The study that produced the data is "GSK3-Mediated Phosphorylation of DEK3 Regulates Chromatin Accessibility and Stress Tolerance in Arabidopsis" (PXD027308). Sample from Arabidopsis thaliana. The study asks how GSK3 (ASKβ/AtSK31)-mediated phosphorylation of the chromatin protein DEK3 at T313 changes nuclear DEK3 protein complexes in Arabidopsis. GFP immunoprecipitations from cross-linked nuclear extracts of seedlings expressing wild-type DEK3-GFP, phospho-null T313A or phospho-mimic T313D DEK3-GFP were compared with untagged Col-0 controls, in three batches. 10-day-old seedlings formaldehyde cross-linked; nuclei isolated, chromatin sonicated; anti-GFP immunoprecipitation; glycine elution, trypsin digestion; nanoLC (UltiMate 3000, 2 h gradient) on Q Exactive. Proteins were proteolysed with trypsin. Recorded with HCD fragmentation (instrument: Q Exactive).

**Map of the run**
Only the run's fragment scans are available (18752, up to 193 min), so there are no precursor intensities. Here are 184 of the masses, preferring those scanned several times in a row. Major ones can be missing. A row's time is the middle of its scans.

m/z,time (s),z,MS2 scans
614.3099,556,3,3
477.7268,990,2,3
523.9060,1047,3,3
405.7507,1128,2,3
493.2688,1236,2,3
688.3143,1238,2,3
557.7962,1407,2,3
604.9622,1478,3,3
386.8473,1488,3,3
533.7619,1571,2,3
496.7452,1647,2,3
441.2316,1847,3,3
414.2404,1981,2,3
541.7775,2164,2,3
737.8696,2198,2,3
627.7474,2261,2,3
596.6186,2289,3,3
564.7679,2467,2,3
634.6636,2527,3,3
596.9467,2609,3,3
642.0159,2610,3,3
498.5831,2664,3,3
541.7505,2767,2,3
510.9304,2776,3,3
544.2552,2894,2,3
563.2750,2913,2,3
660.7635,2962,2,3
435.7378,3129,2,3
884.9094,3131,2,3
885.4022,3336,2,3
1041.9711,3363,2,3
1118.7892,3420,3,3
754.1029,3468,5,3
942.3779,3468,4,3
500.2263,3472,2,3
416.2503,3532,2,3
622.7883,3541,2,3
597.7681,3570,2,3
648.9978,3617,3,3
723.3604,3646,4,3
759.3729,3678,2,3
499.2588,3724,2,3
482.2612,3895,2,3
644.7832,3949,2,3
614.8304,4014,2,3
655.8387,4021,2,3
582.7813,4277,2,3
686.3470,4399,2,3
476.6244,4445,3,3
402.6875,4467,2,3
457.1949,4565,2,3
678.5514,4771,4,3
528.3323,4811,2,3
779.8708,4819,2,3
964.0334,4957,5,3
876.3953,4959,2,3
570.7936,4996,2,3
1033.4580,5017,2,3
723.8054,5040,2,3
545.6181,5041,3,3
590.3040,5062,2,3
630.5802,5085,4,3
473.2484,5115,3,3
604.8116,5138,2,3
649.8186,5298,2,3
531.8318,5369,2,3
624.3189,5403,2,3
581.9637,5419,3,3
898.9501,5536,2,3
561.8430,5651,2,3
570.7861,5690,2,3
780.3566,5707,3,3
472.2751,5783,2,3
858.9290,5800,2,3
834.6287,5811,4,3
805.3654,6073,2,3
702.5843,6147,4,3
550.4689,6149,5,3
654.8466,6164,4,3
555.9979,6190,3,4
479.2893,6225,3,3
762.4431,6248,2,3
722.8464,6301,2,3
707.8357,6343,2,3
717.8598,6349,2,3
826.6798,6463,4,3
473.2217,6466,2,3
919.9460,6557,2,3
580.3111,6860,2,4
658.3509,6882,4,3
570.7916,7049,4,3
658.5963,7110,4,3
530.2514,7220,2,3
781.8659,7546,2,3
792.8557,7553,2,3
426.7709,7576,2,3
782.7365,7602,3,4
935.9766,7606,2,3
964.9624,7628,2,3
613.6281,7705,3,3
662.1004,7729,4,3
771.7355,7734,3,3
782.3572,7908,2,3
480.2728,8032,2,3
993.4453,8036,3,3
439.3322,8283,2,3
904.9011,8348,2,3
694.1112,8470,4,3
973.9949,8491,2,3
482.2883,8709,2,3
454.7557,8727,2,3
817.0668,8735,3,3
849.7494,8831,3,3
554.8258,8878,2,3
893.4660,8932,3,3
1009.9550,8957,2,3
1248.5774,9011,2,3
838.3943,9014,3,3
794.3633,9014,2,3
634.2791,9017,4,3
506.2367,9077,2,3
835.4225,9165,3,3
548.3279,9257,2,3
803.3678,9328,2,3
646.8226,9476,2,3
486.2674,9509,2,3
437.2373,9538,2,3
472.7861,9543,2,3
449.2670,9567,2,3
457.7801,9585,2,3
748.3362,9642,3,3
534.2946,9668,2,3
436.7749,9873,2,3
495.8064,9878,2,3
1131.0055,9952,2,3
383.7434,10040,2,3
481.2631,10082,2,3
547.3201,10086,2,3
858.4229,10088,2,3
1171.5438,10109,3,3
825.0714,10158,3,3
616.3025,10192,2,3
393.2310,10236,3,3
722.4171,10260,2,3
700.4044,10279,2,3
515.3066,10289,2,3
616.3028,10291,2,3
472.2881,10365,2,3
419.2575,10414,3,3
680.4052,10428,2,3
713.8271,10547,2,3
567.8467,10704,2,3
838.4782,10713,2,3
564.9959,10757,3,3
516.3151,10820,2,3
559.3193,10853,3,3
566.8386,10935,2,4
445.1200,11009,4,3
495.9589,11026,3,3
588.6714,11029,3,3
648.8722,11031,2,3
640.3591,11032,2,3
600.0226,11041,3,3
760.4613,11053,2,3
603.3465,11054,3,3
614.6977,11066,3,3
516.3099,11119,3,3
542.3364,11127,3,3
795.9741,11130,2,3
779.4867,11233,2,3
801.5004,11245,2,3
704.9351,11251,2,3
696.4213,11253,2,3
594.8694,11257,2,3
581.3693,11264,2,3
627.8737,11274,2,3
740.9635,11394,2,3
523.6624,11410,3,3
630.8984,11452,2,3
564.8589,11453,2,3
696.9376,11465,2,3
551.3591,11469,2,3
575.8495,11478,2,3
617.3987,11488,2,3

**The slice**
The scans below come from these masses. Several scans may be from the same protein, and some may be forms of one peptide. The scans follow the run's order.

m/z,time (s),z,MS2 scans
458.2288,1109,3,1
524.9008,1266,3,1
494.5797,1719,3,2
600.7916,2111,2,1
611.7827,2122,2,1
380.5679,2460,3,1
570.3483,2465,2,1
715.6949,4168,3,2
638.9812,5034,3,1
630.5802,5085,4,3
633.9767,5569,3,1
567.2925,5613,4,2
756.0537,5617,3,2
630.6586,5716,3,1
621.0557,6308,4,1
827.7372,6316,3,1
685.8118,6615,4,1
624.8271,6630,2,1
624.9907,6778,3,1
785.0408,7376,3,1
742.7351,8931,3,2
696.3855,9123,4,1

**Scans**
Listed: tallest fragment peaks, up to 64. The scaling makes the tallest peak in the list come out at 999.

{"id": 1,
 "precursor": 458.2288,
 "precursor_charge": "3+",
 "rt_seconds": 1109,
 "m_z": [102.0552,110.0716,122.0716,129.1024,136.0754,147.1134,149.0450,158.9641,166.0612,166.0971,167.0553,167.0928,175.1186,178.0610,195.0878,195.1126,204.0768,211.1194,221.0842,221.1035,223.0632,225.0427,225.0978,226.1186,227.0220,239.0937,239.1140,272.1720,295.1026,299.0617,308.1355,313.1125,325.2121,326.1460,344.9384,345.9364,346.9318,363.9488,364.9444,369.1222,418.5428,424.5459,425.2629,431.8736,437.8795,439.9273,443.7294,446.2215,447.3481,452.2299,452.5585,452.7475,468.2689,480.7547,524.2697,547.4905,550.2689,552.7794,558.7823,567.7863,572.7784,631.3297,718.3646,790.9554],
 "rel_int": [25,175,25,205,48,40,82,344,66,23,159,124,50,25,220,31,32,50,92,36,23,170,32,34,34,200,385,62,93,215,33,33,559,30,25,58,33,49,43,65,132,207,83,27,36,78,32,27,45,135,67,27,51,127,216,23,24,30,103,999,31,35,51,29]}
Fragment annotation: 110.0716: imm H; 136.0754: imm Y; 175.1186: y(1); 211.1194: a(2); 221.1035: b(2)-18; 225.0978: internal-HS; 226.1186: internal-GPA; 239.1140: b(2); 272.1720: y(2); 308.1355: b(3)-18; 326.1460: b(3); 424.5459: y(12)^3+; 443.7294: y(8)-17^2+; 452.2299: p-18^3+; 468.2689: y(4)-17; 480.7547: y(9)^2+; 524.2697: y(10)^2+; 558.7823: y(11)-18^2+; 567.7863: y(11)^2+; 631.3297: y(5)-17; 718.3646: y(6)-17
Interpretation: THSSGPASYGRPR
Chance of being right: 90%
Could also be: none

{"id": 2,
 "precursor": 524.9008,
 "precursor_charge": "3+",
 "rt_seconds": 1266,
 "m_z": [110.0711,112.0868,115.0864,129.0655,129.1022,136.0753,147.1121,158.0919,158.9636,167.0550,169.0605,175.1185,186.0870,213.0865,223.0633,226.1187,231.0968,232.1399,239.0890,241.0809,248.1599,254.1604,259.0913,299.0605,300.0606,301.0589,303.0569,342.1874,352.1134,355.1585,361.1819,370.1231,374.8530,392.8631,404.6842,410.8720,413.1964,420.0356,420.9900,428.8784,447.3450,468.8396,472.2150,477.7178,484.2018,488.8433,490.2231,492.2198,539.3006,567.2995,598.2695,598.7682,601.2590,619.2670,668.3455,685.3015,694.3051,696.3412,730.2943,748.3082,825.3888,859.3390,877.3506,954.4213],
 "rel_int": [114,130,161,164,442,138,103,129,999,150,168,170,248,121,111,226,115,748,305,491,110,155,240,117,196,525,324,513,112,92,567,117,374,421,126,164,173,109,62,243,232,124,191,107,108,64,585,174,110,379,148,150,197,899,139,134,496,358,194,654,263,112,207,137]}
Fragment annotation: 112.0868: imm R-17; 158.0919: a(2); 169.0605: b(2)-17; 175.1185: y(1); 186.0870: b(2); 226.1187: internal-PQ; 231.0968: internal-EE-28; 232.1399: y(2); 241.0809: internal-EE-18; 254.1604: internal-RP; 259.0913: internal-EE; 342.1874: b(3); 355.1585: internal-PQE; 361.1819: y(3); 404.6842: b(7)-17^2+; 413.1964: b(7)^2+; 472.2150: y(4)-18; 477.7178: b(8)^2+; 484.2018: internal-PQEE; 490.2231: y(4); 539.3006: a(5); 567.2995: b(5); 601.2590: y(5)-18; 619.2670: y(5); 668.3455: a(6); 685.3015: y(11)-18^2+; 694.3051: y(11)^2+; 696.3412: b(6); 730.2943: y(6)-18; 748.3082: y(6); 825.3888: b(7); 859.3390: y(7)-18; 877.3506: y(7); 954.4213: b(8)
Interpretation: GQRPQEEEEEEGR
Chance of being right: 99%
Could also be: none

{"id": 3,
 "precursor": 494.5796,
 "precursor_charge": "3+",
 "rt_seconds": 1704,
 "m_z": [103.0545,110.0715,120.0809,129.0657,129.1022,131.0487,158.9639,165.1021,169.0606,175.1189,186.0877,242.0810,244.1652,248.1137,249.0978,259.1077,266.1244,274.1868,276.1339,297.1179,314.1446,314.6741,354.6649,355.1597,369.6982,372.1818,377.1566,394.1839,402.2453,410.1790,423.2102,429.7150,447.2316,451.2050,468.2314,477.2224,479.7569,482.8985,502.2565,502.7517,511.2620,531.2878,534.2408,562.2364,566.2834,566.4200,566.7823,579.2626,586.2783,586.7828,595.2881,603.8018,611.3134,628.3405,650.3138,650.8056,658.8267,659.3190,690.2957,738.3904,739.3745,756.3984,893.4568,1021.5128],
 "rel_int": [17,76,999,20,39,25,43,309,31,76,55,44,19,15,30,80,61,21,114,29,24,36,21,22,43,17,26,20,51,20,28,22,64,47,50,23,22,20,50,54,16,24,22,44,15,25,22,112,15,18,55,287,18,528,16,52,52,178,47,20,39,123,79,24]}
Fragment annotation: 110.0715: imm H; 120.0809: imm F; 175.1189: y(1); 186.0877: internal-QG; 259.1077: b(2)-17; 266.1244: internal-QH; 274.1868: y(2); 276.1339: b(2); 314.1446: internal-QGQ; 314.6741: y(5)^2+; 354.6649: b(6)-18^2+; 355.1597: b(6)-17^2+; 369.6982: y(6)-18^2+; 394.1839: internal-QQH; 402.2453: y(3); 447.2316: y(7)^2+; 451.2050: internal-GQQH; 502.2565: y(8)-18^2+; 502.7517: y(8)-17^2+; 511.2620: y(8)^2+; 531.2878: y(4); 566.2834: y(9)-18^2+; 566.7823: y(9)-17^2+; 595.2881: y(10)-17^2+; 603.8018: y(10)^2+; 611.3134: y(5)-17; 628.3405: y(5); 658.8267: y(11)-18^2+; 659.3190: y(11)-17^2+; 738.3904: y(6)-18; 739.3745: y(6)-17; 756.3984: y(6); 893.4568: y(7); 1021.5128: y(8)
Interpretation: FQGQQHQPEQVR
Chance of being right: 99%
Could also be: none

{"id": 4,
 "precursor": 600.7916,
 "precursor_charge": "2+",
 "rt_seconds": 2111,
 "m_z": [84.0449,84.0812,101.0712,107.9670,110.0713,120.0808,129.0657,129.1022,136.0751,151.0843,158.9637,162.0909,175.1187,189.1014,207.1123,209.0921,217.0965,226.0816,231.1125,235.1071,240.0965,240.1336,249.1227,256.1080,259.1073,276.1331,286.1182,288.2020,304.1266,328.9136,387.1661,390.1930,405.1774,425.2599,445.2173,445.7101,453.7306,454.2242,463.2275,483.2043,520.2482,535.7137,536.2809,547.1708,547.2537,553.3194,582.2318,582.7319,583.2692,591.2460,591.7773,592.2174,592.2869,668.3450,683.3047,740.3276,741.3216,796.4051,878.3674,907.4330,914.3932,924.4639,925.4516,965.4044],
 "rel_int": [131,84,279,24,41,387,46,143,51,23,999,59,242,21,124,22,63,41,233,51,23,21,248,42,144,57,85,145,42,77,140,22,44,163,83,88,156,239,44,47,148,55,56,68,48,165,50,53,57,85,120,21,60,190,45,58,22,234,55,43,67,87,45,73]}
Fragment annotation: 84.0449: imm E-18; 101.0712: imm Q; 110.0713: imm H; 120.0808: imm F; 175.1187: y(1); 249.1227: a(2); 259.1073: b(2)-18; 276.1331: internal-FQ; 288.2020: y(2); 387.1661: b(3)-18; 390.1930: y(6)-17^2+; 405.1774: b(3); 425.2599: y(3); 453.7306: y(7)-18^2+; 454.2242: y(7)-17^2+; 553.3194: y(4); 668.3450: y(5); 796.4051: y(6); 907.4330: y(7)-17; 924.4639: y(7)
Interpretation: EFQQDQHLR
Chance of being right: 99%
Could also be: none

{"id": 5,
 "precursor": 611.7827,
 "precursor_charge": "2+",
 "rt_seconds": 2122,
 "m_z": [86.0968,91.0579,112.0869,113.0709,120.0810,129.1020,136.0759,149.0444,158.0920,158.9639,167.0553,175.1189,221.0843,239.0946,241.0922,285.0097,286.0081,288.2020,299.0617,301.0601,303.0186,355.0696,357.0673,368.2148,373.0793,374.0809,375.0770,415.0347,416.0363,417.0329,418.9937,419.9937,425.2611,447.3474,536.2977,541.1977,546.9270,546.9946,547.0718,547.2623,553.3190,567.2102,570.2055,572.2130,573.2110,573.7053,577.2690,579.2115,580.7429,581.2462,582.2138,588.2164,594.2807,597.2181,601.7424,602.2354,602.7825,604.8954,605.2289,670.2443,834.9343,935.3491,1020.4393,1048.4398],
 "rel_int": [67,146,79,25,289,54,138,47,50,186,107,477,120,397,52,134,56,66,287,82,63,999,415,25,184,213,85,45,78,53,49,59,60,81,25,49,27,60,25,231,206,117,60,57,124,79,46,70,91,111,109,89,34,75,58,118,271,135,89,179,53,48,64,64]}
Against scan 4, this peptide measures about 21.98 Da heavier. Shared peaks include scan 4's y(1), y(2), y(3) and y(4).
Fragment annotation: 86.0968: imm L/I; 112.0869: imm R-17; 120.0810: imm F; 158.0920: y(1)-17; 175.1189: y(1); 288.2020: y(2); 425.2611: y(3); 536.2977: y(4)-17; 553.3190: y(4); 602.7825: p-18^2+; 670.2443: b(5); 935.3491: b(7); 1048.4398: b(8)
Interpretation: EFQQDQHLR with a sodium ion in place of a proton (+21.982 Da) (unlocalised)
Chance of being right: 90%
Could also be: none

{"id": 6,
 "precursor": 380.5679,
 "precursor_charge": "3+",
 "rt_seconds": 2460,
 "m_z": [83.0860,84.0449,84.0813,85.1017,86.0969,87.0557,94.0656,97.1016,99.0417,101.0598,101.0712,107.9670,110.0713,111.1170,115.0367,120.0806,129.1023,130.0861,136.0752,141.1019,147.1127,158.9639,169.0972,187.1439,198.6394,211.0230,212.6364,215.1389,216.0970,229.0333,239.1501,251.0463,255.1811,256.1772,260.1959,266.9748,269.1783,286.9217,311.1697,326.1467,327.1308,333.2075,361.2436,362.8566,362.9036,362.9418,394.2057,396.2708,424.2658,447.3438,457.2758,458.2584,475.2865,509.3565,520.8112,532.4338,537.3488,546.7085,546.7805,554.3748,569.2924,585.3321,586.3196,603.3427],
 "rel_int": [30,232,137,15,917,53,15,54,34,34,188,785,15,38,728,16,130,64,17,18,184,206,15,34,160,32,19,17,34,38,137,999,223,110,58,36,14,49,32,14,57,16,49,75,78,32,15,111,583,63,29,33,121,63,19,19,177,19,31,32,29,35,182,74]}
Fragment annotation: 84.0449: imm Q-17; 84.0813: imm K-17; 86.0969: imm L/I; 87.0557: imm N; 101.0712: imm Q; 120.0806: b(2)-17^2+; 129.1023: y(1)-18; 130.0861: y(1)-17; 147.1127: y(1); 212.6364: b(4)^2+; 239.1501: b(2)-17; 256.1772: b(2); 260.1959: y(2); 269.1783: b(5)^2+; 333.2075: b(6)^2+; 361.2436: y(3); 396.2708: a(4); 424.2658: b(4); 457.2758: y(4)-18; 458.2584: y(4)-17; 475.2865: y(4); 509.3565: a(5); 520.8112: y(9)^2+; 537.3488: b(5); 585.3321: y(5)-18; 586.3196: y(5)-17; 603.3427: y(5)
Interpretation: VRPALQNTLK
Chance of being right: 99%
Could also be: none

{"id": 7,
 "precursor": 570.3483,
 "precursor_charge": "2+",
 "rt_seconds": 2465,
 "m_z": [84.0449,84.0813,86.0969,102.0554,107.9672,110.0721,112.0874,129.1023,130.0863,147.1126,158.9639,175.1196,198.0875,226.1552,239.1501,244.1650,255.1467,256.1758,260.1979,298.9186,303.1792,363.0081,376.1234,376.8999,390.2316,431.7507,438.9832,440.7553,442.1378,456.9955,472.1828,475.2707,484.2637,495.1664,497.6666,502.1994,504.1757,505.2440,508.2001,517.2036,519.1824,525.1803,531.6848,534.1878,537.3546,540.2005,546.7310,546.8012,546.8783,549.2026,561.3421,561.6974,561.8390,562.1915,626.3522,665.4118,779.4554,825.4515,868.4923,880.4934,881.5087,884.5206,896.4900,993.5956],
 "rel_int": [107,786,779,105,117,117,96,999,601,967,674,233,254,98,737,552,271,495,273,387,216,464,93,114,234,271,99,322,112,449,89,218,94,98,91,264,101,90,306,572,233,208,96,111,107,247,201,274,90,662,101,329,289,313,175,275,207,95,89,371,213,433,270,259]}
The same neutral mass as scan 6, at another charge and at about the same time. Shared peaks include that scan's b(2), b(5), y(1) and y(2).
Fragment annotation: 84.0449: imm Q-17; 84.0813: imm K-17; 86.0969: imm L/I; 112.0874: imm R-17; 129.1023: y(1)-18; 130.0863: y(1)-17; 147.1126: y(1); 239.1501: b(2)-17; 256.1758: b(2); 260.1979: y(2); 390.2316: b(7)^2+; 431.7507: b(8)-18^2+; 440.7553: b(8)^2+; 537.3546: b(5); 561.3421: p-18^2+; 561.8390: p-17^2+; 665.4118: b(6); 779.4554: b(7); 880.4934: b(8); 884.5206: y(8); 993.5956: b(9)
Interpretation: VRPALQNTLK
Chance of being right: 99%
Could also be: none

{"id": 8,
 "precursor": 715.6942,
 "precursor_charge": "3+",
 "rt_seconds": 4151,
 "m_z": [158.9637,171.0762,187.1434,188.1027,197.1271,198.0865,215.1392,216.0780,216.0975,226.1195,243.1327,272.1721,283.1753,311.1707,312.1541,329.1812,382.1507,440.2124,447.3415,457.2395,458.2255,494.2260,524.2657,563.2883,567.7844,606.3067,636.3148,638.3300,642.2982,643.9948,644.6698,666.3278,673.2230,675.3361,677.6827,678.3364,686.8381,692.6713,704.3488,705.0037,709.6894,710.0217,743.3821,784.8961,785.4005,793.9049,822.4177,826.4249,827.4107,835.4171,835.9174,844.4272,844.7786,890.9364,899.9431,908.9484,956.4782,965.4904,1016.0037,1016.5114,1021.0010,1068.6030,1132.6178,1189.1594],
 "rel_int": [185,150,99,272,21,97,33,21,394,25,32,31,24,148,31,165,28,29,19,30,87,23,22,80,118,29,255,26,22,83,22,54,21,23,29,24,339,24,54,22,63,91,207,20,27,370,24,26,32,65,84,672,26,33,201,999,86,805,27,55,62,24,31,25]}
Relative to scan 1, this peptide measures about 772.40 Da heavier. Shared peaks include that scan's y(2), y(10)^2+ and y(11)^2+.
Fragment annotation: 187.1434: internal-TL-28; 188.1027: a(2); 197.1271: internal-TL-18; 198.0865: b(2)-18; 215.1392: internal-TL; 216.0975: b(2); 226.1195: internal-GPA; 243.1327: internal-LE; 272.1721: y(2); 311.1707: b(3)-18; 312.1541: b(3)-17; 329.1812: b(3); 440.2124: b(4)-18; 458.2255: b(4); 524.2657: y(10)^2+; 567.7844: y(11)^2+; 636.3148: y(12)^2+; 643.9948: y(18)^3+; 677.6827: y(19)^3+; 686.8381: y(13)^2+; 709.6894: p-18^3+; 710.0217: p-17^3+; 743.3821: y(14)^2+; 784.8961: y(15)-18^2+; 785.4005: y(15)-18^2+ 13C; 793.9049: y(15)^2+; 835.4171: y(16)-18^2+; 835.9174: y(16)-17^2+; 844.4272: y(16)^2+; 899.9431: y(17)-18^2+; 908.9484: y(17)^2+; 956.4782: y(18)-18^2+; 965.4904: y(18)^2+
Interpretation: NTLETTLTHSSGPASYGRPR
Chance of being right: 99%
Could also be: none

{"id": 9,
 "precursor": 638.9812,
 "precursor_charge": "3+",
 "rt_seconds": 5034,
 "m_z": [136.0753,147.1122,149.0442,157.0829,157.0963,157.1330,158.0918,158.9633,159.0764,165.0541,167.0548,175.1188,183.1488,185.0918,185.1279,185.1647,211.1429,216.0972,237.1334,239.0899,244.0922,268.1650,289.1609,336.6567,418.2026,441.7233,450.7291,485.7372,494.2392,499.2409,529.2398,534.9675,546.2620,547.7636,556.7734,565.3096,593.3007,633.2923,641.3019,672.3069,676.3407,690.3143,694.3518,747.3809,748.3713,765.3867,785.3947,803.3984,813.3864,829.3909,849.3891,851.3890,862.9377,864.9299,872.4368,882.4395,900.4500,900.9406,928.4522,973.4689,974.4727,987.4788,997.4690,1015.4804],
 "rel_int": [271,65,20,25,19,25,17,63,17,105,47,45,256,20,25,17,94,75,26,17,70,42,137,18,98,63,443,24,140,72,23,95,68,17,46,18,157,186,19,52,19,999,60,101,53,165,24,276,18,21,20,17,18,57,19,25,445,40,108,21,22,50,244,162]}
Fragment annotation: 136.0753: imm Y; 157.0963: internal-SP-28; 158.0918: y(1)-17; 175.1188: y(1); 183.1488: internal-PL-28; 185.0918: internal-SP; 211.1429: internal-PL; 216.0972: a(2); 237.1334: internal-HV; 244.0922: b(2); 268.1650: internal-PLG; 289.1609: y(3); 336.6567: y(7)-18^2+; 418.2026: y(4); 441.7233: y(9)-18^2+; 450.7291: y(9)^2+; 485.7372: y(10)-17^2+; 494.2392: b(4); 499.2409: b(9)-18^2+; 529.2398: y(5)-17; 546.2620: y(5); 547.7636: b(10)-18^2+; 556.7734: b(10)^2+; 565.3096: a(5); 593.3007: b(5); 633.2923: y(6); 672.3069: y(7)-18; 676.3407: b(6)-18; 690.3143: y(7); 694.3518: b(6); 747.3809: b(7)-18; 765.3867: b(7); 785.3947: y(8)-18; 803.3984: y(8); 882.4395: y(9)-18; 900.4500: y(9); 900.9406: y(17)^2+; 928.4522: b(8); 987.4788: y(10); 997.4690: b(9)-18; 1015.4804: b(9)
Interpretation: NEIHVTAYSPLGSQEGGR
Chance of being right: 99%
Could also be: none

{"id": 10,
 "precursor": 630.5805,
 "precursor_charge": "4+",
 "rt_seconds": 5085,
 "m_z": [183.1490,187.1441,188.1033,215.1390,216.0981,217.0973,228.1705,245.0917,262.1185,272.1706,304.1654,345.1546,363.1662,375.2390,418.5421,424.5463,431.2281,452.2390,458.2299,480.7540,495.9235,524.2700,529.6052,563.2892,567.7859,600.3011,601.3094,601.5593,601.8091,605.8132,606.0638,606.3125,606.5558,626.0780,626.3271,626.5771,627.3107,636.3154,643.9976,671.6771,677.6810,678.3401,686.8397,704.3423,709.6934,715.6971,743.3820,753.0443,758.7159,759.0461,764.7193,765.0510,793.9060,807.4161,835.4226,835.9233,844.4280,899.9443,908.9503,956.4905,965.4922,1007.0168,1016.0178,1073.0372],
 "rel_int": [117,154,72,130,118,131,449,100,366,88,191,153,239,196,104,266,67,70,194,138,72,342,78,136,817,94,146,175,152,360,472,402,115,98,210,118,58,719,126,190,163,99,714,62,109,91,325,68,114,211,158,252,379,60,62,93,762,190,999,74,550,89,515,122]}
Compared with scan 8, this peptide measures about 374.23 Da heavier. Shared peaks include scan 8's y(13)^2+, y(14)^2+, y(15)^2+, y(16)^2+, y(17)^2+, y(18)^2+, y(18)^3+ and y(19)^3+.
Fragment annotation: 187.1441: internal-TL-28; 188.1033: internal-NT-28; 215.1390: internal-TL; 216.0981: internal-NT; 228.1705: b(2); 262.1185: internal-FN; 272.1706: y(2); 345.1546: internal-FNT-18; 363.1662: internal-FNT; 375.2390: b(3); 424.5463: y(12)^3+; 452.2390: y(8)^2+; 458.2299: y(13)^3+; 480.7540: y(9)^2+; 495.9235: y(14)^3+; 524.2700: y(10)^2+; 529.6052: y(15)^3+; 563.2892: y(16)^3+; 567.7859: y(11)^2+; 605.8132: y(22)^4+; 606.0638: y(22)^4+ 13C; 606.3125: y(22)^4+ 13C2; 626.0780: p-18^4+; 626.3271: p-17^4+; 626.5771: p-17^4+ 13C; 627.3107: y(12)-18^2+; 636.3154: y(12)^2+; 643.9976: y(18)^3+; 677.6810: y(19)^3+; 686.8397: y(13)^2+; 715.6971: y(20)^3+; 743.3820: y(14)^2+; 764.7193: y(21)^3+; 765.0510: y(21)^3+ 13C; 793.9060: y(15)^2+; 807.4161: y(22)^3+; 835.4226: y(16)-18^2+; 835.9233: y(16)-17^2+; 844.4280: y(16)^2+; 899.9443: y(17)-18^2+; 908.9503: y(17)^2+; 956.4905: y(18)-18^2+; 965.4922: y(18)^2+; 1007.0168: y(19)-18^2+; 1016.0178: y(19)^2+; 1073.0372: y(20)^2+
Interpretation: VKFNTLETTLTHSSGPASYGRPR
Chance of being right: 99%
Could also be: none

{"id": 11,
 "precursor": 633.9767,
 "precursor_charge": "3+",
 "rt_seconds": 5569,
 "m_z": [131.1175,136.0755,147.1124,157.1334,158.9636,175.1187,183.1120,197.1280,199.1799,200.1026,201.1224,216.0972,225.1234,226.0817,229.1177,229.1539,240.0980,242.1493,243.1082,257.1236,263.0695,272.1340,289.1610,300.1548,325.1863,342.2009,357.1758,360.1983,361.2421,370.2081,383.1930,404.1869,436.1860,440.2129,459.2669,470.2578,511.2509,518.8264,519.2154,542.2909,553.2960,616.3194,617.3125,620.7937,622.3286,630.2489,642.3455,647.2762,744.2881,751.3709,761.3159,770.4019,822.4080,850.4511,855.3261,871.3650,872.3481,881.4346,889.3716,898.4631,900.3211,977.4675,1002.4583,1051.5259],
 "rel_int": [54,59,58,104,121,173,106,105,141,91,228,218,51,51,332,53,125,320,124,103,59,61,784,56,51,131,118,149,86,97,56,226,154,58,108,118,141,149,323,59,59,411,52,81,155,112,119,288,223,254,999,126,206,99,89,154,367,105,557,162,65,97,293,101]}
Fragment annotation: 175.1187: y(1); 200.1026: internal-AQ; 201.1224: a(2); 229.1177: b(2); 242.1493: internal-LQ; 243.1082: internal-QN; 257.1236: internal-QQ; 272.1340: y(2)-17; 289.1610: y(2); 342.2009: b(3); 357.1758: internal-DLQ; 370.2081: internal-QQL; 404.1869: y(3); 436.1860: y(7)-18^2+; 470.2578: b(4); 519.2154: y(4); 553.2960: b(5)-18; 630.2489: y(5)-17; 642.3455: b(6); 647.2762: y(5); 744.2881: y(6)-17; 761.3159: y(6); 770.4019: b(7); 871.3650: y(7)-18; 872.3481: y(7)-17; 881.4346: b(8)-17; 889.3716: y(7); 898.4631: b(8); 1002.4583: y(8)
Interpretation: IDLQTAQQLQNQDDNR
Chance of being right: 99%
Could also be: none
Further peaks fit a co-eluting peptide: LADM(+15.99)AEYVGQR [z=2] - 300.1548: b(3); 360.1983: y(3); 459.2669: y(4); 622.3286: y(5); 751.3709: y(6); 822.4080: y(7)

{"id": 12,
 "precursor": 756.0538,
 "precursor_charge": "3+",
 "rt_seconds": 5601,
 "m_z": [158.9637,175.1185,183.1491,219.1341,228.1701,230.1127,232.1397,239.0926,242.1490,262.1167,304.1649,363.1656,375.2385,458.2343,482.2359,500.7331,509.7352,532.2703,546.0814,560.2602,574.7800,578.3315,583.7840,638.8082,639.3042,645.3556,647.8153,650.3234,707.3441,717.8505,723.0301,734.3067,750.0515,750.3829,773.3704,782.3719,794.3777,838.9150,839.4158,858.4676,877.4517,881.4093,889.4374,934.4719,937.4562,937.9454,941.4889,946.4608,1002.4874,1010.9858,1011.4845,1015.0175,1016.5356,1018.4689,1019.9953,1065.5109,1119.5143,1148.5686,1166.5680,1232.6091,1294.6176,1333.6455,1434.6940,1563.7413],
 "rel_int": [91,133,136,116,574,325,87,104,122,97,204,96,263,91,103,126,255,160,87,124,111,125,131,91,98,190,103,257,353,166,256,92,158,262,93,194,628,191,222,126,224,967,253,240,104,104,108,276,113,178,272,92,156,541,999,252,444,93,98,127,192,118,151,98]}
Relative to scan 10, the neutral mass is about 253.15 Da lighter. Shared peaks include that scan's b(2) and b(3). Shifted by that mass, divided by the ion's charge: scan 10's y(12)^2+ to 509.7352 (y(10)^2+ here), y(13)^2+ to 560.2602 (y(11)^2+ here), y(16)^2+ to 717.8505 (y(14)^2+ here), y(17)^2+ to 782.3719 (y(15)^2+ here), y(18)^2+ to 838.9150 (y(16)^2+ here).
Fragment annotation: 175.1185: y(1); 228.1701: b(2); 232.1397: y(2); 262.1167: internal-FN; 363.1656: internal-FNT; 375.2385: b(3); 482.2359: y(4); 500.7331: y(10)-18^2+; 509.7352: y(10)^2+; 560.2602: y(11)^2+; 650.3234: y(6); 707.3441: y(7); 717.8505: y(14)^2+; 723.0301: y(20)^3+; 750.0515: p-18^3+; 750.3829: p-17^3+; 773.3704: y(15)-18^2+; 782.3719: y(15)^2+; 794.3777: y(8); 838.9150: y(16)^2+; 839.4158: y(16)^2+ 13C; 881.4093: y(9); 889.4374: y(17)^2+; 937.4562: y(18)-18^2+; 937.9454: y(18)-17^2+; 946.4608: y(18)^2+; 1010.9858: y(19)-18^2+; 1011.4845: y(19)-17^2+; 1016.5356: b(9)-18; 1018.4689: y(10); 1019.9953: y(19)^2+; 1119.5143: y(11); 1232.6091: y(12); 1333.6455: y(13); 1434.6940: y(14); 1563.7413: y(15)
Interpretation: VKFNTLETTLTHSSGPASYGR
Chance of being right: 99%
Could also be: none

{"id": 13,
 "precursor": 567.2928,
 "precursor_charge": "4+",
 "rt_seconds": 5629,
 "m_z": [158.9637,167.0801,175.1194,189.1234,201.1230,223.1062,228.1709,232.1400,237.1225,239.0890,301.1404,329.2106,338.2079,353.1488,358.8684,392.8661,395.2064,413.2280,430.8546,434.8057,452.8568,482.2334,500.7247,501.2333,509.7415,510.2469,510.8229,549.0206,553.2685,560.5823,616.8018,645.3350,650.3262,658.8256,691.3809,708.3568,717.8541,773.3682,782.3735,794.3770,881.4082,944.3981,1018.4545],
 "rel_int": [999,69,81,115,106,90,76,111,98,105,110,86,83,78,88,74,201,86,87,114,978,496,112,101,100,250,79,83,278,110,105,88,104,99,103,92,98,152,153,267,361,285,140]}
Same neutral mass as scan 12, at another charge and at about the same time. Shared peaks include that scan's y(4), y(6), y(8), y(9), y(10), y(10)^2+, y(14)^2+ and y(15)^2+.
Fragment annotation: 175.1194: y(1); 228.1709: b(2); 232.1400: y(2); 395.2064: y(3); 482.2334: y(4); 500.7247: y(10)-18^2+; 501.2333: y(10)-17^2+; 509.7415: y(10)^2+; 553.2685: y(5); 616.8018: y(12)^2+; 650.3262: y(6); 658.8256: y(13)-17^2+; 717.8541: y(14)^2+; 773.3682: y(15)-18^2+; 782.3735: y(15)^2+; 794.3770: y(8); 881.4082: y(9); 1018.4545: y(10)
Interpretation: VKFNTLETTLTHSSGPASYGR
Chance of being right: 99%
Could also be: none

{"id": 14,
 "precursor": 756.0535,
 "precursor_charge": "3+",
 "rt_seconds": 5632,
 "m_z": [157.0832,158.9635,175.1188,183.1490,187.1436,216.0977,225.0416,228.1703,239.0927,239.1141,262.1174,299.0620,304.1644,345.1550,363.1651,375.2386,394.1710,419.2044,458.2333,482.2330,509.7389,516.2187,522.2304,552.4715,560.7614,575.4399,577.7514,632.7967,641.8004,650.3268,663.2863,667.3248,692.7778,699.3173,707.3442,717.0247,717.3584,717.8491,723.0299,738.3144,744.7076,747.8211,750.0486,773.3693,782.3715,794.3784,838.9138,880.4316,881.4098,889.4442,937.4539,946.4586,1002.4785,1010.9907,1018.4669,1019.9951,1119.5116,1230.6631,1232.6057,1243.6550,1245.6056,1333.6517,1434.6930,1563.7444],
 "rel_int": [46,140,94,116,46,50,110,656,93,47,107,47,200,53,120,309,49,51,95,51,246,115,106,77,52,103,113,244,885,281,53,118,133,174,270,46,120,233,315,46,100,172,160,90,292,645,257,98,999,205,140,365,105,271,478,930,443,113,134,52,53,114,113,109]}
The same precursor as scan 12. The peaks in common include scan 12's y(14)^2+, y(15), y(15)^2+, y(16)^2+, y(17)^2+, y(18)^2+, y(19)^2+ and y(20)^3+.
Fragment annotation: 175.1188: y(1); 216.0977: internal-NT; 228.1703: b(2); 239.1141: internal-TH; 262.1174: internal-FN; 345.1550: internal-FNT-18; 363.1651: internal-FNT; 375.2386: b(3); 482.2330: y(4); 509.7389: y(10)^2+; 650.3268: y(6); 667.3248: y(13)^2+; 707.3442: y(7); 717.8491: y(14)^2+; 723.0299: y(20)^3+; 750.0486: p-18^3+; 773.3693: y(15)-18^2+; 782.3715: y(15)^2+; 794.3784: y(8); 838.9138: y(16)^2+; 880.4316: y(17)-18^2+; 881.4098: y(9); 889.4442: y(17)^2+; 937.4539: y(18)-18^2+; 946.4586: y(18)^2+; 1010.9907: y(19)-18^2+; 1018.4669: y(10); 1019.9951: y(19)^2+; 1119.5116: y(11); 1230.6631: b(11)-18; 1232.6057: y(12); 1333.6517: y(13); 1434.6930: y(14); 1563.7444: y(15)
Interpretation: VKFNTLETTLTHSSGPASYGR
Chance of being right: 99%
Could also be: none

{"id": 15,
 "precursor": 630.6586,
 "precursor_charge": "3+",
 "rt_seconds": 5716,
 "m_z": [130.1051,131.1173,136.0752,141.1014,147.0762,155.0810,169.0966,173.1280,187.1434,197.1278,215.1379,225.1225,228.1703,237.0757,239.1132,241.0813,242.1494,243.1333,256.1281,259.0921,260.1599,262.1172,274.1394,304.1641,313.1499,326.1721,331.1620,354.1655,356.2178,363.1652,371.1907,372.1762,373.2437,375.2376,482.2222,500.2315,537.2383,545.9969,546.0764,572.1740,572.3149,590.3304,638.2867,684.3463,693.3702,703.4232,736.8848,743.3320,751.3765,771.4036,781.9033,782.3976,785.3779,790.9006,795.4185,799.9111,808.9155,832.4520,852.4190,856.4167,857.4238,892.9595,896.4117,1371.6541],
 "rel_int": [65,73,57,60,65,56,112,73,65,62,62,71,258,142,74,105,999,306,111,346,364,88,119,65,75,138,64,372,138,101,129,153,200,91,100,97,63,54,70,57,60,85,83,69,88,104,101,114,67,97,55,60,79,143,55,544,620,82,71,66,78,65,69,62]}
Compared with scan 14, the neutral mass is about 376.18 Da lighter. The peaks in common include that scan's b(2) and b(3). Shifted by that mass: scan 14's y(6) to 274.1394 (y(3) here), y(7) to 331.1620 (y(4) here), y(11) to 743.3320 (y(8) here), y(12) to 856.4167 (y(9) here).
Fragment annotation: 228.1703: b(2); 256.1281: y(3)-18; 274.1394: y(3); 313.1499: y(4)-18; 331.1620: y(4); 363.1652: y(8)-18^2+; 372.1762: y(8)^2+; 375.2376: b(3); 572.3149: b(5)-18; 590.3304: b(5); 693.3702: b(12)^2+; 703.4232: b(6); 736.8848: b(13)^2+; 743.3320: y(8); 771.4036: b(14)-18^2+; 799.9111: b(15)-18^2+; 808.9155: b(15)^2+; 832.4520: b(7); 856.4167: y(9); 892.9595: b(17)^2+
Interpretation: VKFNTLETTLTHSSGPAS
Chance of being right: 99%
Could also be: none

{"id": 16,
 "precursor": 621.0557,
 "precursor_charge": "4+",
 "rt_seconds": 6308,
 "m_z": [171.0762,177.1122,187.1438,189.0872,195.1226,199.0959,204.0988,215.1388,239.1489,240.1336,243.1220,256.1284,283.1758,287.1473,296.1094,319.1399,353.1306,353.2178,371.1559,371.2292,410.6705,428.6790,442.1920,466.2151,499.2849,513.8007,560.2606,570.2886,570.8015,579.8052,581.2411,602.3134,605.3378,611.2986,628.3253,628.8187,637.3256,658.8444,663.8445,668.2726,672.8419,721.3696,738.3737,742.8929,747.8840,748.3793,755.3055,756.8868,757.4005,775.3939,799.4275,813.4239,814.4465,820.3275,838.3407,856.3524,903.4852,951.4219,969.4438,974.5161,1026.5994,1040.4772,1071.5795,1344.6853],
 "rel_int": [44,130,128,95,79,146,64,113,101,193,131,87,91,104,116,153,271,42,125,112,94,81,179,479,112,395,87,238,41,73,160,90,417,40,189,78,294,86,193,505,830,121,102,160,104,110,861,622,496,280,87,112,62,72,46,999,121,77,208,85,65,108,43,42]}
Fragment annotation: 171.0762: internal-TS-18; 177.1122: b(3)-18^2+; 187.1438: internal-IT-28; 189.0872: internal-TS; 215.1388: internal-IT; 240.1336: b(2)-18; 256.1284: internal-PAS; 296.1094: y(2); 353.1306: y(3); 353.2178: b(3)-18; 371.1559: internal-PASD; 371.2292: b(3); 428.6790: y(8)^2+; 442.1920: internal-PASDA; 466.2151: y(4); 499.2849: b(4); 560.2606: y(11)-18^2+; 570.8015: b(10)-18^2+; 579.8052: b(10)^2+; 581.2411: y(5); 611.2986: b(5)-17; 628.3253: b(5); 628.8187: b(11)-17^2+; 637.3256: b(11)^2+; 663.8445: b(12)-18^2+; 668.2726: y(6); 672.8419: b(12)^2+; 721.3696: b(13)^2+; 747.8840: b(14)-18^2+; 748.3793: b(14)-17^2+; 755.3055: y(7); 756.8868: b(14)^2+; 775.3939: b(6); 813.4239: b(15)^2+; 838.3407: y(8)-18; 856.3524: y(8); 903.4852: b(7); 951.4219: y(9)-18; 969.4438: y(9); 1040.4772: y(10); 1071.5795: b(9); 1344.6853: b(12)
Interpretation: KELQEFKPASDAPAITSSDLGC[+45.9877]K
Chance of being right: 90%
Could also be: none

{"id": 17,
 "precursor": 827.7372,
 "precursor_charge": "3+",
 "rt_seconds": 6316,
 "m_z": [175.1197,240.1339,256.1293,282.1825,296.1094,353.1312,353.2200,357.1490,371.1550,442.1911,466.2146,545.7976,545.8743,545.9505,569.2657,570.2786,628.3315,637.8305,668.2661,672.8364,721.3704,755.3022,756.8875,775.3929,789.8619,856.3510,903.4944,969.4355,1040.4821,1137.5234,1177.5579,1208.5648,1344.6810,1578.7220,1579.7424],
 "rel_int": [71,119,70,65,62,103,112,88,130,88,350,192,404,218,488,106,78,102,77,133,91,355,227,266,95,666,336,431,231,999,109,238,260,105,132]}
Same neutral mass as scan 16, in a different charge state and at about the same time. Shared peaks include scan 16's y(2), y(3), y(4), y(6), y(7), y(8), y(9) and y(10).
Fragment annotation: 240.1339: b(2)-18; 256.1293: internal-PAS; 282.1825: internal-PAI; 296.1094: y(2); 353.1312: y(3); 353.2200: b(3)-18; 371.1550: internal-PASD; 442.1911: internal-PASDA; 466.2146: y(4); 569.2657: y(11)^2+; 628.3315: b(5); 668.2661: y(6); 672.8364: b(12)^2+; 721.3704: b(13)^2+; 755.3022: y(7); 756.8875: b(14)^2+; 775.3929: b(6); 789.8619: y(16)^2+; 856.3510: y(8); 903.4944: b(7); 969.4355: y(9); 1040.4821: y(10); 1137.5234: y(11); 1208.5648: y(12); 1344.6810: b(12); 1578.7220: y(16)
Interpretation: KELQEFKPASDAPAITSSDLGC[+45.9877]K
Chance of being right: 90%
Could also be: none

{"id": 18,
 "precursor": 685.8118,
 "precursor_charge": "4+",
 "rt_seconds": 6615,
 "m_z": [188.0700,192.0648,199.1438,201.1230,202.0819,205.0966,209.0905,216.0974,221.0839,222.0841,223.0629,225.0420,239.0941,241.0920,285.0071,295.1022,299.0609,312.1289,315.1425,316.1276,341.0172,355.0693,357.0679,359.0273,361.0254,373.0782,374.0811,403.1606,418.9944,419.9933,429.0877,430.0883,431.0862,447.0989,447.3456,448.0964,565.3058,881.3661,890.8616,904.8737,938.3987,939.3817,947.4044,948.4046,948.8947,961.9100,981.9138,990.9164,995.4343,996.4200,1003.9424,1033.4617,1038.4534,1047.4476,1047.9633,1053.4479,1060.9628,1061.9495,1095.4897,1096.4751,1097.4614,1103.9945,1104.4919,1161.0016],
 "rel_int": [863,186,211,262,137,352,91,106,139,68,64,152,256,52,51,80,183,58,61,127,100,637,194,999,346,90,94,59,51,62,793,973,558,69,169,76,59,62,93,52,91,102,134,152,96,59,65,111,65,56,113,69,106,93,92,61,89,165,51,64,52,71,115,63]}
Fragment annotation: none made
Interpretation: no peptide assigned

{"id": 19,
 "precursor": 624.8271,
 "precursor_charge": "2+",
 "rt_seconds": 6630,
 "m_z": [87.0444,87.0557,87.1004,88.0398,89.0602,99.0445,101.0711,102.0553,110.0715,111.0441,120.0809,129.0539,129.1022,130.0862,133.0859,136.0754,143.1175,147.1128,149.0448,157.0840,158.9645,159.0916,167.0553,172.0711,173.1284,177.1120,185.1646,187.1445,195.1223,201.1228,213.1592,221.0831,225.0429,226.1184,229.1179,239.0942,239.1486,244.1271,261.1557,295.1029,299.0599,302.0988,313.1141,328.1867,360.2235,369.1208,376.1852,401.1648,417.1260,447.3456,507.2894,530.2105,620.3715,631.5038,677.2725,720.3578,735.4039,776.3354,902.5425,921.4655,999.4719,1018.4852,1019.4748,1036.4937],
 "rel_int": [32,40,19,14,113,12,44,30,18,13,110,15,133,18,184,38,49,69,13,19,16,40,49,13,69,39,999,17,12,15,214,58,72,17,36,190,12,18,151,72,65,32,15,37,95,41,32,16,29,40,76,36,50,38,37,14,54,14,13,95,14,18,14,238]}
Fragment annotation: 87.0557: imm N; 88.0398: imm D; 102.0553: imm E; 120.0809: imm F; 129.1022: y(1)-18; 130.0862: y(1)-17; 147.1128: y(1); 185.1646: a(2); 201.1228: internal-ID-28; 213.1592: b(2); 229.1179: internal-ID; 244.1271: y(2)-17; 261.1557: y(2); 302.0988: internal-DGE; 328.1867: b(3); 360.2235: y(3); 376.1852: internal-DLF; 417.1260: internal-DGED; 507.2894: y(4); 620.3715: y(5); 735.4039: y(6); 921.4655: y(8); 1018.4852: y(9)-18; 1019.4748: y(9)-17; 1036.4937: y(9)
Interpretation: VIDGEDLFVNK
Chance of being right: 99%
Could also be: none

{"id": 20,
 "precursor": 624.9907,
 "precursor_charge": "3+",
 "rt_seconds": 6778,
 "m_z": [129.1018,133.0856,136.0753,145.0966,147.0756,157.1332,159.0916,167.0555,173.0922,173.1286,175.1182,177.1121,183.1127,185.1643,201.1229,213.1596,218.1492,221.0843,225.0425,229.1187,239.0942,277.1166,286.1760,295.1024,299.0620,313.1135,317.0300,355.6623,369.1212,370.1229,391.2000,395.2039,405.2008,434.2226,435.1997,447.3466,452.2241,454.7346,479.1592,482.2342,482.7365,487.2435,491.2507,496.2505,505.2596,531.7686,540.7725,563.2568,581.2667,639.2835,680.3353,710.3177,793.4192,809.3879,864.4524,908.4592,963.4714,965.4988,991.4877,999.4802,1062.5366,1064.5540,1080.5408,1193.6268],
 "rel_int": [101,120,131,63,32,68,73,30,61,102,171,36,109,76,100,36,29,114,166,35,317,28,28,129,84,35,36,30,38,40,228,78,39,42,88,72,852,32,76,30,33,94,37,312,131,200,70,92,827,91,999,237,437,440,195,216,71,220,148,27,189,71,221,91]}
Fragment annotation: 136.0753: imm Y; 145.0966: internal-TA-28; 173.0922: internal-TA; 173.1286: internal-VT-28; 175.1182: y(1); 183.1127: internal-VT-18; 185.1643: internal-IV-28; 201.1229: internal-VT; 213.1596: internal-IV; 229.1187: internal-VE; 286.1760: internal-TAI; 355.6623: b(8)^2+; 395.2039: y(3); 405.2008: b(9)^2+; 435.1997: y(4)-17; 452.2241: y(4); 454.7346: b(10)^2+; 496.2505: b(11)-18^2+; 505.2596: b(11)^2+; 531.7686: b(12)-18^2+; 540.7725: b(12)^2+; 563.2568: y(5)-18; 581.2667: y(5); 639.2835: b(7); 680.3353: y(6); 710.3177: b(8); 793.4192: y(7); 809.3879: b(9); 864.4524: y(8); 908.4592: b(10); 965.4988: y(9); 991.4877: b(11)-18; 1062.5366: b(12)-18; 1064.5540: y(10); 1080.5408: b(12); 1193.6268: b(13)
Interpretation: SGSQAAHAVVTAIVEGGYR
Chance of being right: 99%
Could also be: none

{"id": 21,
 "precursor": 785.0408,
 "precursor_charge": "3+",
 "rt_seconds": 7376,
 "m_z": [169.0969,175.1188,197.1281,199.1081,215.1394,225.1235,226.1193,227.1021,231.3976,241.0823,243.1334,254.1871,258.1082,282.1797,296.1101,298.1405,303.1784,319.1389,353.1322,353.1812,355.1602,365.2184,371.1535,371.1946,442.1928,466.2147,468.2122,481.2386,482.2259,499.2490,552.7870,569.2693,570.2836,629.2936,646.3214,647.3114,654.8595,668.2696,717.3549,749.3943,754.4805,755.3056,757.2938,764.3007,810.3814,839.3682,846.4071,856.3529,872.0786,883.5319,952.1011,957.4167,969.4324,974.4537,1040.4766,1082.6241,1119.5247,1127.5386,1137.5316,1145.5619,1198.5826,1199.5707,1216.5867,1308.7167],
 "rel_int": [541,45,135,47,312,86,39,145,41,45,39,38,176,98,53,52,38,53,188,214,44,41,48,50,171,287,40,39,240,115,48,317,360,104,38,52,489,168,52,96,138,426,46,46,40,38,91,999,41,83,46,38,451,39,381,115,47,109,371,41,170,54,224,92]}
Against scan 17, the neutral mass is about 128.09 Da lighter. Recurring here: scan 17's y(4), y(6), y(7), y(8), y(9), y(10), y(11) and y(11)^2+. Moved by the same mass: scan 17's b(6) to 647.3114 (b(5) here), b(12) to 1216.5867 (b(11) here).
Fragment annotation: 169.0969: internal-PA; 215.1394: a(2); 225.1235: b(2)-18; 243.1334: b(2); 258.1082: internal-QE; 282.1797: internal-PAI; 296.1101: y(2); 353.1322: y(3); 353.1812: b(3)-18; 355.1602: internal-DAPA; 371.1946: b(3); 442.1928: internal-PASDA; 466.2147: y(4); 482.2259: b(4)-18; 569.2693: y(11)^2+; 629.2936: b(5)-18; 647.3114: b(5); 668.2696: y(6); 749.3943: b(14)^2+; 755.3056: y(7); 856.3529: y(8); 969.4324: y(9); 1040.4766: y(10); 1119.5247: y(11)-18; 1127.5386: b(10)-18; 1137.5316: y(11); 1145.5619: b(10); 1198.5826: b(11)-18; 1199.5707: b(11)-17; 1216.5867: b(11)
Interpretation: ELQEFKPASDAPAITSSDLGC[+45.9877]K
Chance of being right: 90%
Could also be: none

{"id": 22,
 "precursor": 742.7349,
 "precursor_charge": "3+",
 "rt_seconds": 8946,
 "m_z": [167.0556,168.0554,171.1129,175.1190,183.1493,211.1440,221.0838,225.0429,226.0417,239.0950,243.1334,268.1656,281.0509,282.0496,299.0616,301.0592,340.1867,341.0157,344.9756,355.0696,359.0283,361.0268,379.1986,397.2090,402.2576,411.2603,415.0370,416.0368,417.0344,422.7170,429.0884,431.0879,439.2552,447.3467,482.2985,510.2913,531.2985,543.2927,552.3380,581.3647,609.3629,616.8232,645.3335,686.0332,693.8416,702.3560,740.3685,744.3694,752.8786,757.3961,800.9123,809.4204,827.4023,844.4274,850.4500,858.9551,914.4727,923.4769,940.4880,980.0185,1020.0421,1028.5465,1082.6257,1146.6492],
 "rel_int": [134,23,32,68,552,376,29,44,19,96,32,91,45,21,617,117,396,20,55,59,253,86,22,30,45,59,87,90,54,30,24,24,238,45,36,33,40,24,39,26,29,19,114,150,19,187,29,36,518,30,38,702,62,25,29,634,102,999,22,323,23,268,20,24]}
Fragment annotation: 171.1129: b(2); 175.1190: y(1); 183.1493: internal-LP-28; 211.1440: internal-LP; 243.1334: internal-LE; 268.1656: b(3); 340.1867: internal-PLE; 379.1986: y(6)^2+; 402.2576: y(3); 422.7170: y(7)^2+; 439.2552: internal-PLEV; 482.2985: a(5); 510.2913: b(5); 531.2985: y(4); 543.2927: y(9)^2+; 552.3380: internal-PLEVI; 581.3647: a(6); 609.3629: b(6); 616.8232: y(10)^2+; 645.3335: y(11)^2+; 686.0332: y(18)^3+; 693.8416: y(12)-17^2+; 702.3560: y(12)^2+; 740.3685: y(6)-17; 744.3694: y(13)-17^2+; 752.8786: y(13)^2+; 757.3961: y(6); 800.9123: y(14)-17^2+; 809.4204: y(14)^2+; 827.4023: y(7)-17; 844.4274: y(7); 850.4500: y(15)-17^2+; 858.9551: y(15)^2+; 914.4727: y(16)-18^2+; 923.4769: y(16)^2+; 940.4880: y(8)-17; 980.0185: y(17)^2+; 1028.5465: y(18)^2+
Interpretation: GLPLEVITNGFQISPEEARR
Chance of being right: 99%
Could also be: none

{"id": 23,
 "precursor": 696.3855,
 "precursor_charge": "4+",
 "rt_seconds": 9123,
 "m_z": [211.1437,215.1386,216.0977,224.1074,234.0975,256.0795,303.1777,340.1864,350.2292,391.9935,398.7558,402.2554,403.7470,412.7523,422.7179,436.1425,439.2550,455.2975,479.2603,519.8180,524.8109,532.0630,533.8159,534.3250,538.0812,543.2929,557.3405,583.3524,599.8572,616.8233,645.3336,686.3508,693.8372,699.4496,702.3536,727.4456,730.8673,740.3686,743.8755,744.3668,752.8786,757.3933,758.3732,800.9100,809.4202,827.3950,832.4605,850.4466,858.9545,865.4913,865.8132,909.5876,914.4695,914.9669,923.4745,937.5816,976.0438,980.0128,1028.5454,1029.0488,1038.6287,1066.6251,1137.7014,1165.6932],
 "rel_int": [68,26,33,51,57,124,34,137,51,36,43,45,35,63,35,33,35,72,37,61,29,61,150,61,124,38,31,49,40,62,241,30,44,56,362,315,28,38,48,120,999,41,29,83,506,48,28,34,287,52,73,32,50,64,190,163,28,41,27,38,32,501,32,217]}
Against scan 22, the neutral mass is about 556.33 Da heavier. Shared peaks include scan 22's y(11)^2+, y(12)^2+, y(13)^2+, y(14)^2+, y(15)^2+, y(16)^2+, y(17)^2+ and y(18)^2+. Shifted by that mass: scan 22's b(2) to 727.4456 (b(7) here), b(5) to 1066.6251 (b(10) here), b(6) to 1165.6932 (b(11) here).
Fragment annotation: 211.1437: internal-LP; 215.1386: internal-IT; 216.0977: internal-TN; 340.1864: internal-PLE; 402.2554: y(3); 403.7470: b(8)-18^2+; 412.7523: b(8)^2+; 422.7179: y(7)^2+; 439.2550: internal-PLEV; 479.2603: y(8)^2+; 524.8109: b(10)-18^2+; 533.8159: b(10)^2+; 543.2929: y(9)^2+; 557.3405: b(5); 583.3524: b(11)^2+; 616.8233: y(10)^2+; 645.3336: y(11)^2+; 693.8372: y(12)-17^2+; 699.4496: a(7); 702.3536: y(12)^2+; 727.4456: b(7); 740.3686: y(6)-17; 743.8755: y(13)-18^2+; 744.3668: y(13)-17^2+; 752.8786: y(13)^2+; 757.3933: y(6); 800.9100: y(14)-17^2+; 809.4202: y(14)^2+; 827.3950: y(7)-17; 832.4605: y(22)^3+; 850.4466: y(15)-17^2+; 858.9545: y(15)^2+; 865.4913: y(23)^3+; 909.5876: a(9); 914.4695: y(16)-18^2+; 914.9669: y(16)-17^2+; 923.4745: y(16)^2+; 937.5816: b(9); 980.0128: y(17)^2+; 1028.5454: y(18)^2+; 1029.0488: y(18)^2+ 13C; 1038.6287: a(10); 1066.6251: b(10); 1137.7014: a(11); 1165.6932: b(11)
Interpretation: TSVLRGLPLEVITNGFQISPEEARR
Chance of being right: 99%
Could also be: none

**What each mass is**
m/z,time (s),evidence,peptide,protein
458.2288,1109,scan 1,THSSGPASYGRPR,CRA1
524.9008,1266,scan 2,GQRPQEEEEEEGR,CRA1
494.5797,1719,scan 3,FQGQQHQPEQVR,AT2S4
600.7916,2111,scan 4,EFQQDQHLR,AT2S4
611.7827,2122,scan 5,EFQQDQHLR + a sodium ion in place of a proton (+21.982 Da) (site open),AT2S4
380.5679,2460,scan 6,VRPALQNTLK,NADP-dependent oxidoreductase domain-containing protein (A0A654FXD3)
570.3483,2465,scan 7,VRPALQNTLK,NADP-dependent oxidoreductase domain-containing protein (A0A654FXD3)
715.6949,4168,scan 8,NTLETTLTHSSGPASYGRPR,CRA1
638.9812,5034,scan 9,NEIHVTAYSPLGSQEGGR,NADP-dependent oxidoreductase domain-containing protein (A0A654FXD3)
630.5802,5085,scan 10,VKFNTLETTLTHSSGPASYGRPR,CRA1
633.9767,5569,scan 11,IDLQTAQQLQNQDDNR,CRA1
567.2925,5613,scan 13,VKFNTLETTLTHSSGPASYGR,CRA1
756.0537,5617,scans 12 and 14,VKFNTLETTLTHSSGPASYGR,CRA1
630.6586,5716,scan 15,VKFNTLETTLTHSSGPAS,CRA1
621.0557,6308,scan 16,KELQEFKPASDAPAITSSDLGC[+45.9877]K,CYS6
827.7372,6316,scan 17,KELQEFKPASDAPAITSSDLGC[+45.9877]K,CYS6
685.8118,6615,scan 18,unknown,-
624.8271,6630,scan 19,VIDGEDLFVNK,NADP-dependent oxidoreductase domain-containing protein (A0A654FXD3)
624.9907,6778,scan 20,SGSQAAHAVVTAIVEGGYR,NADP-dependent oxidoreductase domain-containing protein (A0A654FXD3)
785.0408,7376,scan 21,ELQEFKPASDAPAITSSDLGC[+45.9877]K,CYS6
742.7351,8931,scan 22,GLPLEVITNGFQISPEEARR,CRA1
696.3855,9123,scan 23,TSVLRGLPLEVITNGFQISPEEARR,CRA1

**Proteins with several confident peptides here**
- Scans 1, 2, 8, 10, 11, 12, 13, 14, 15, 22 and 23: 9 peptides of 12S seed storage protein CRA1 (CRA1, P15455). These scans cover residues 230-245, 264-276 and 421-468 of its 472 residues.
- Scans 3, 4 and 5: 2 peptides of 2S seed storage protein 4 (AT2S4, P15460). These scans cover residues 48-56 and 123-134 of its 166 residues.
- Scans 6, 7, 9, 19 and 20: 4 peptides of NADP-dependent oxidoreductase domain-containing protein (AN1_LOCUS20954, A0A654FXD3). These scans cover residues 34-52, 99-108, 207-224 and 296-306 of its 322 residues.
- Scans 16, 17 and 21: 2 peptides of Cysteine proteinase inhibitor 6 (CYS6, Q8H0X6). These scans cover residues 117-139 of its 234 residues.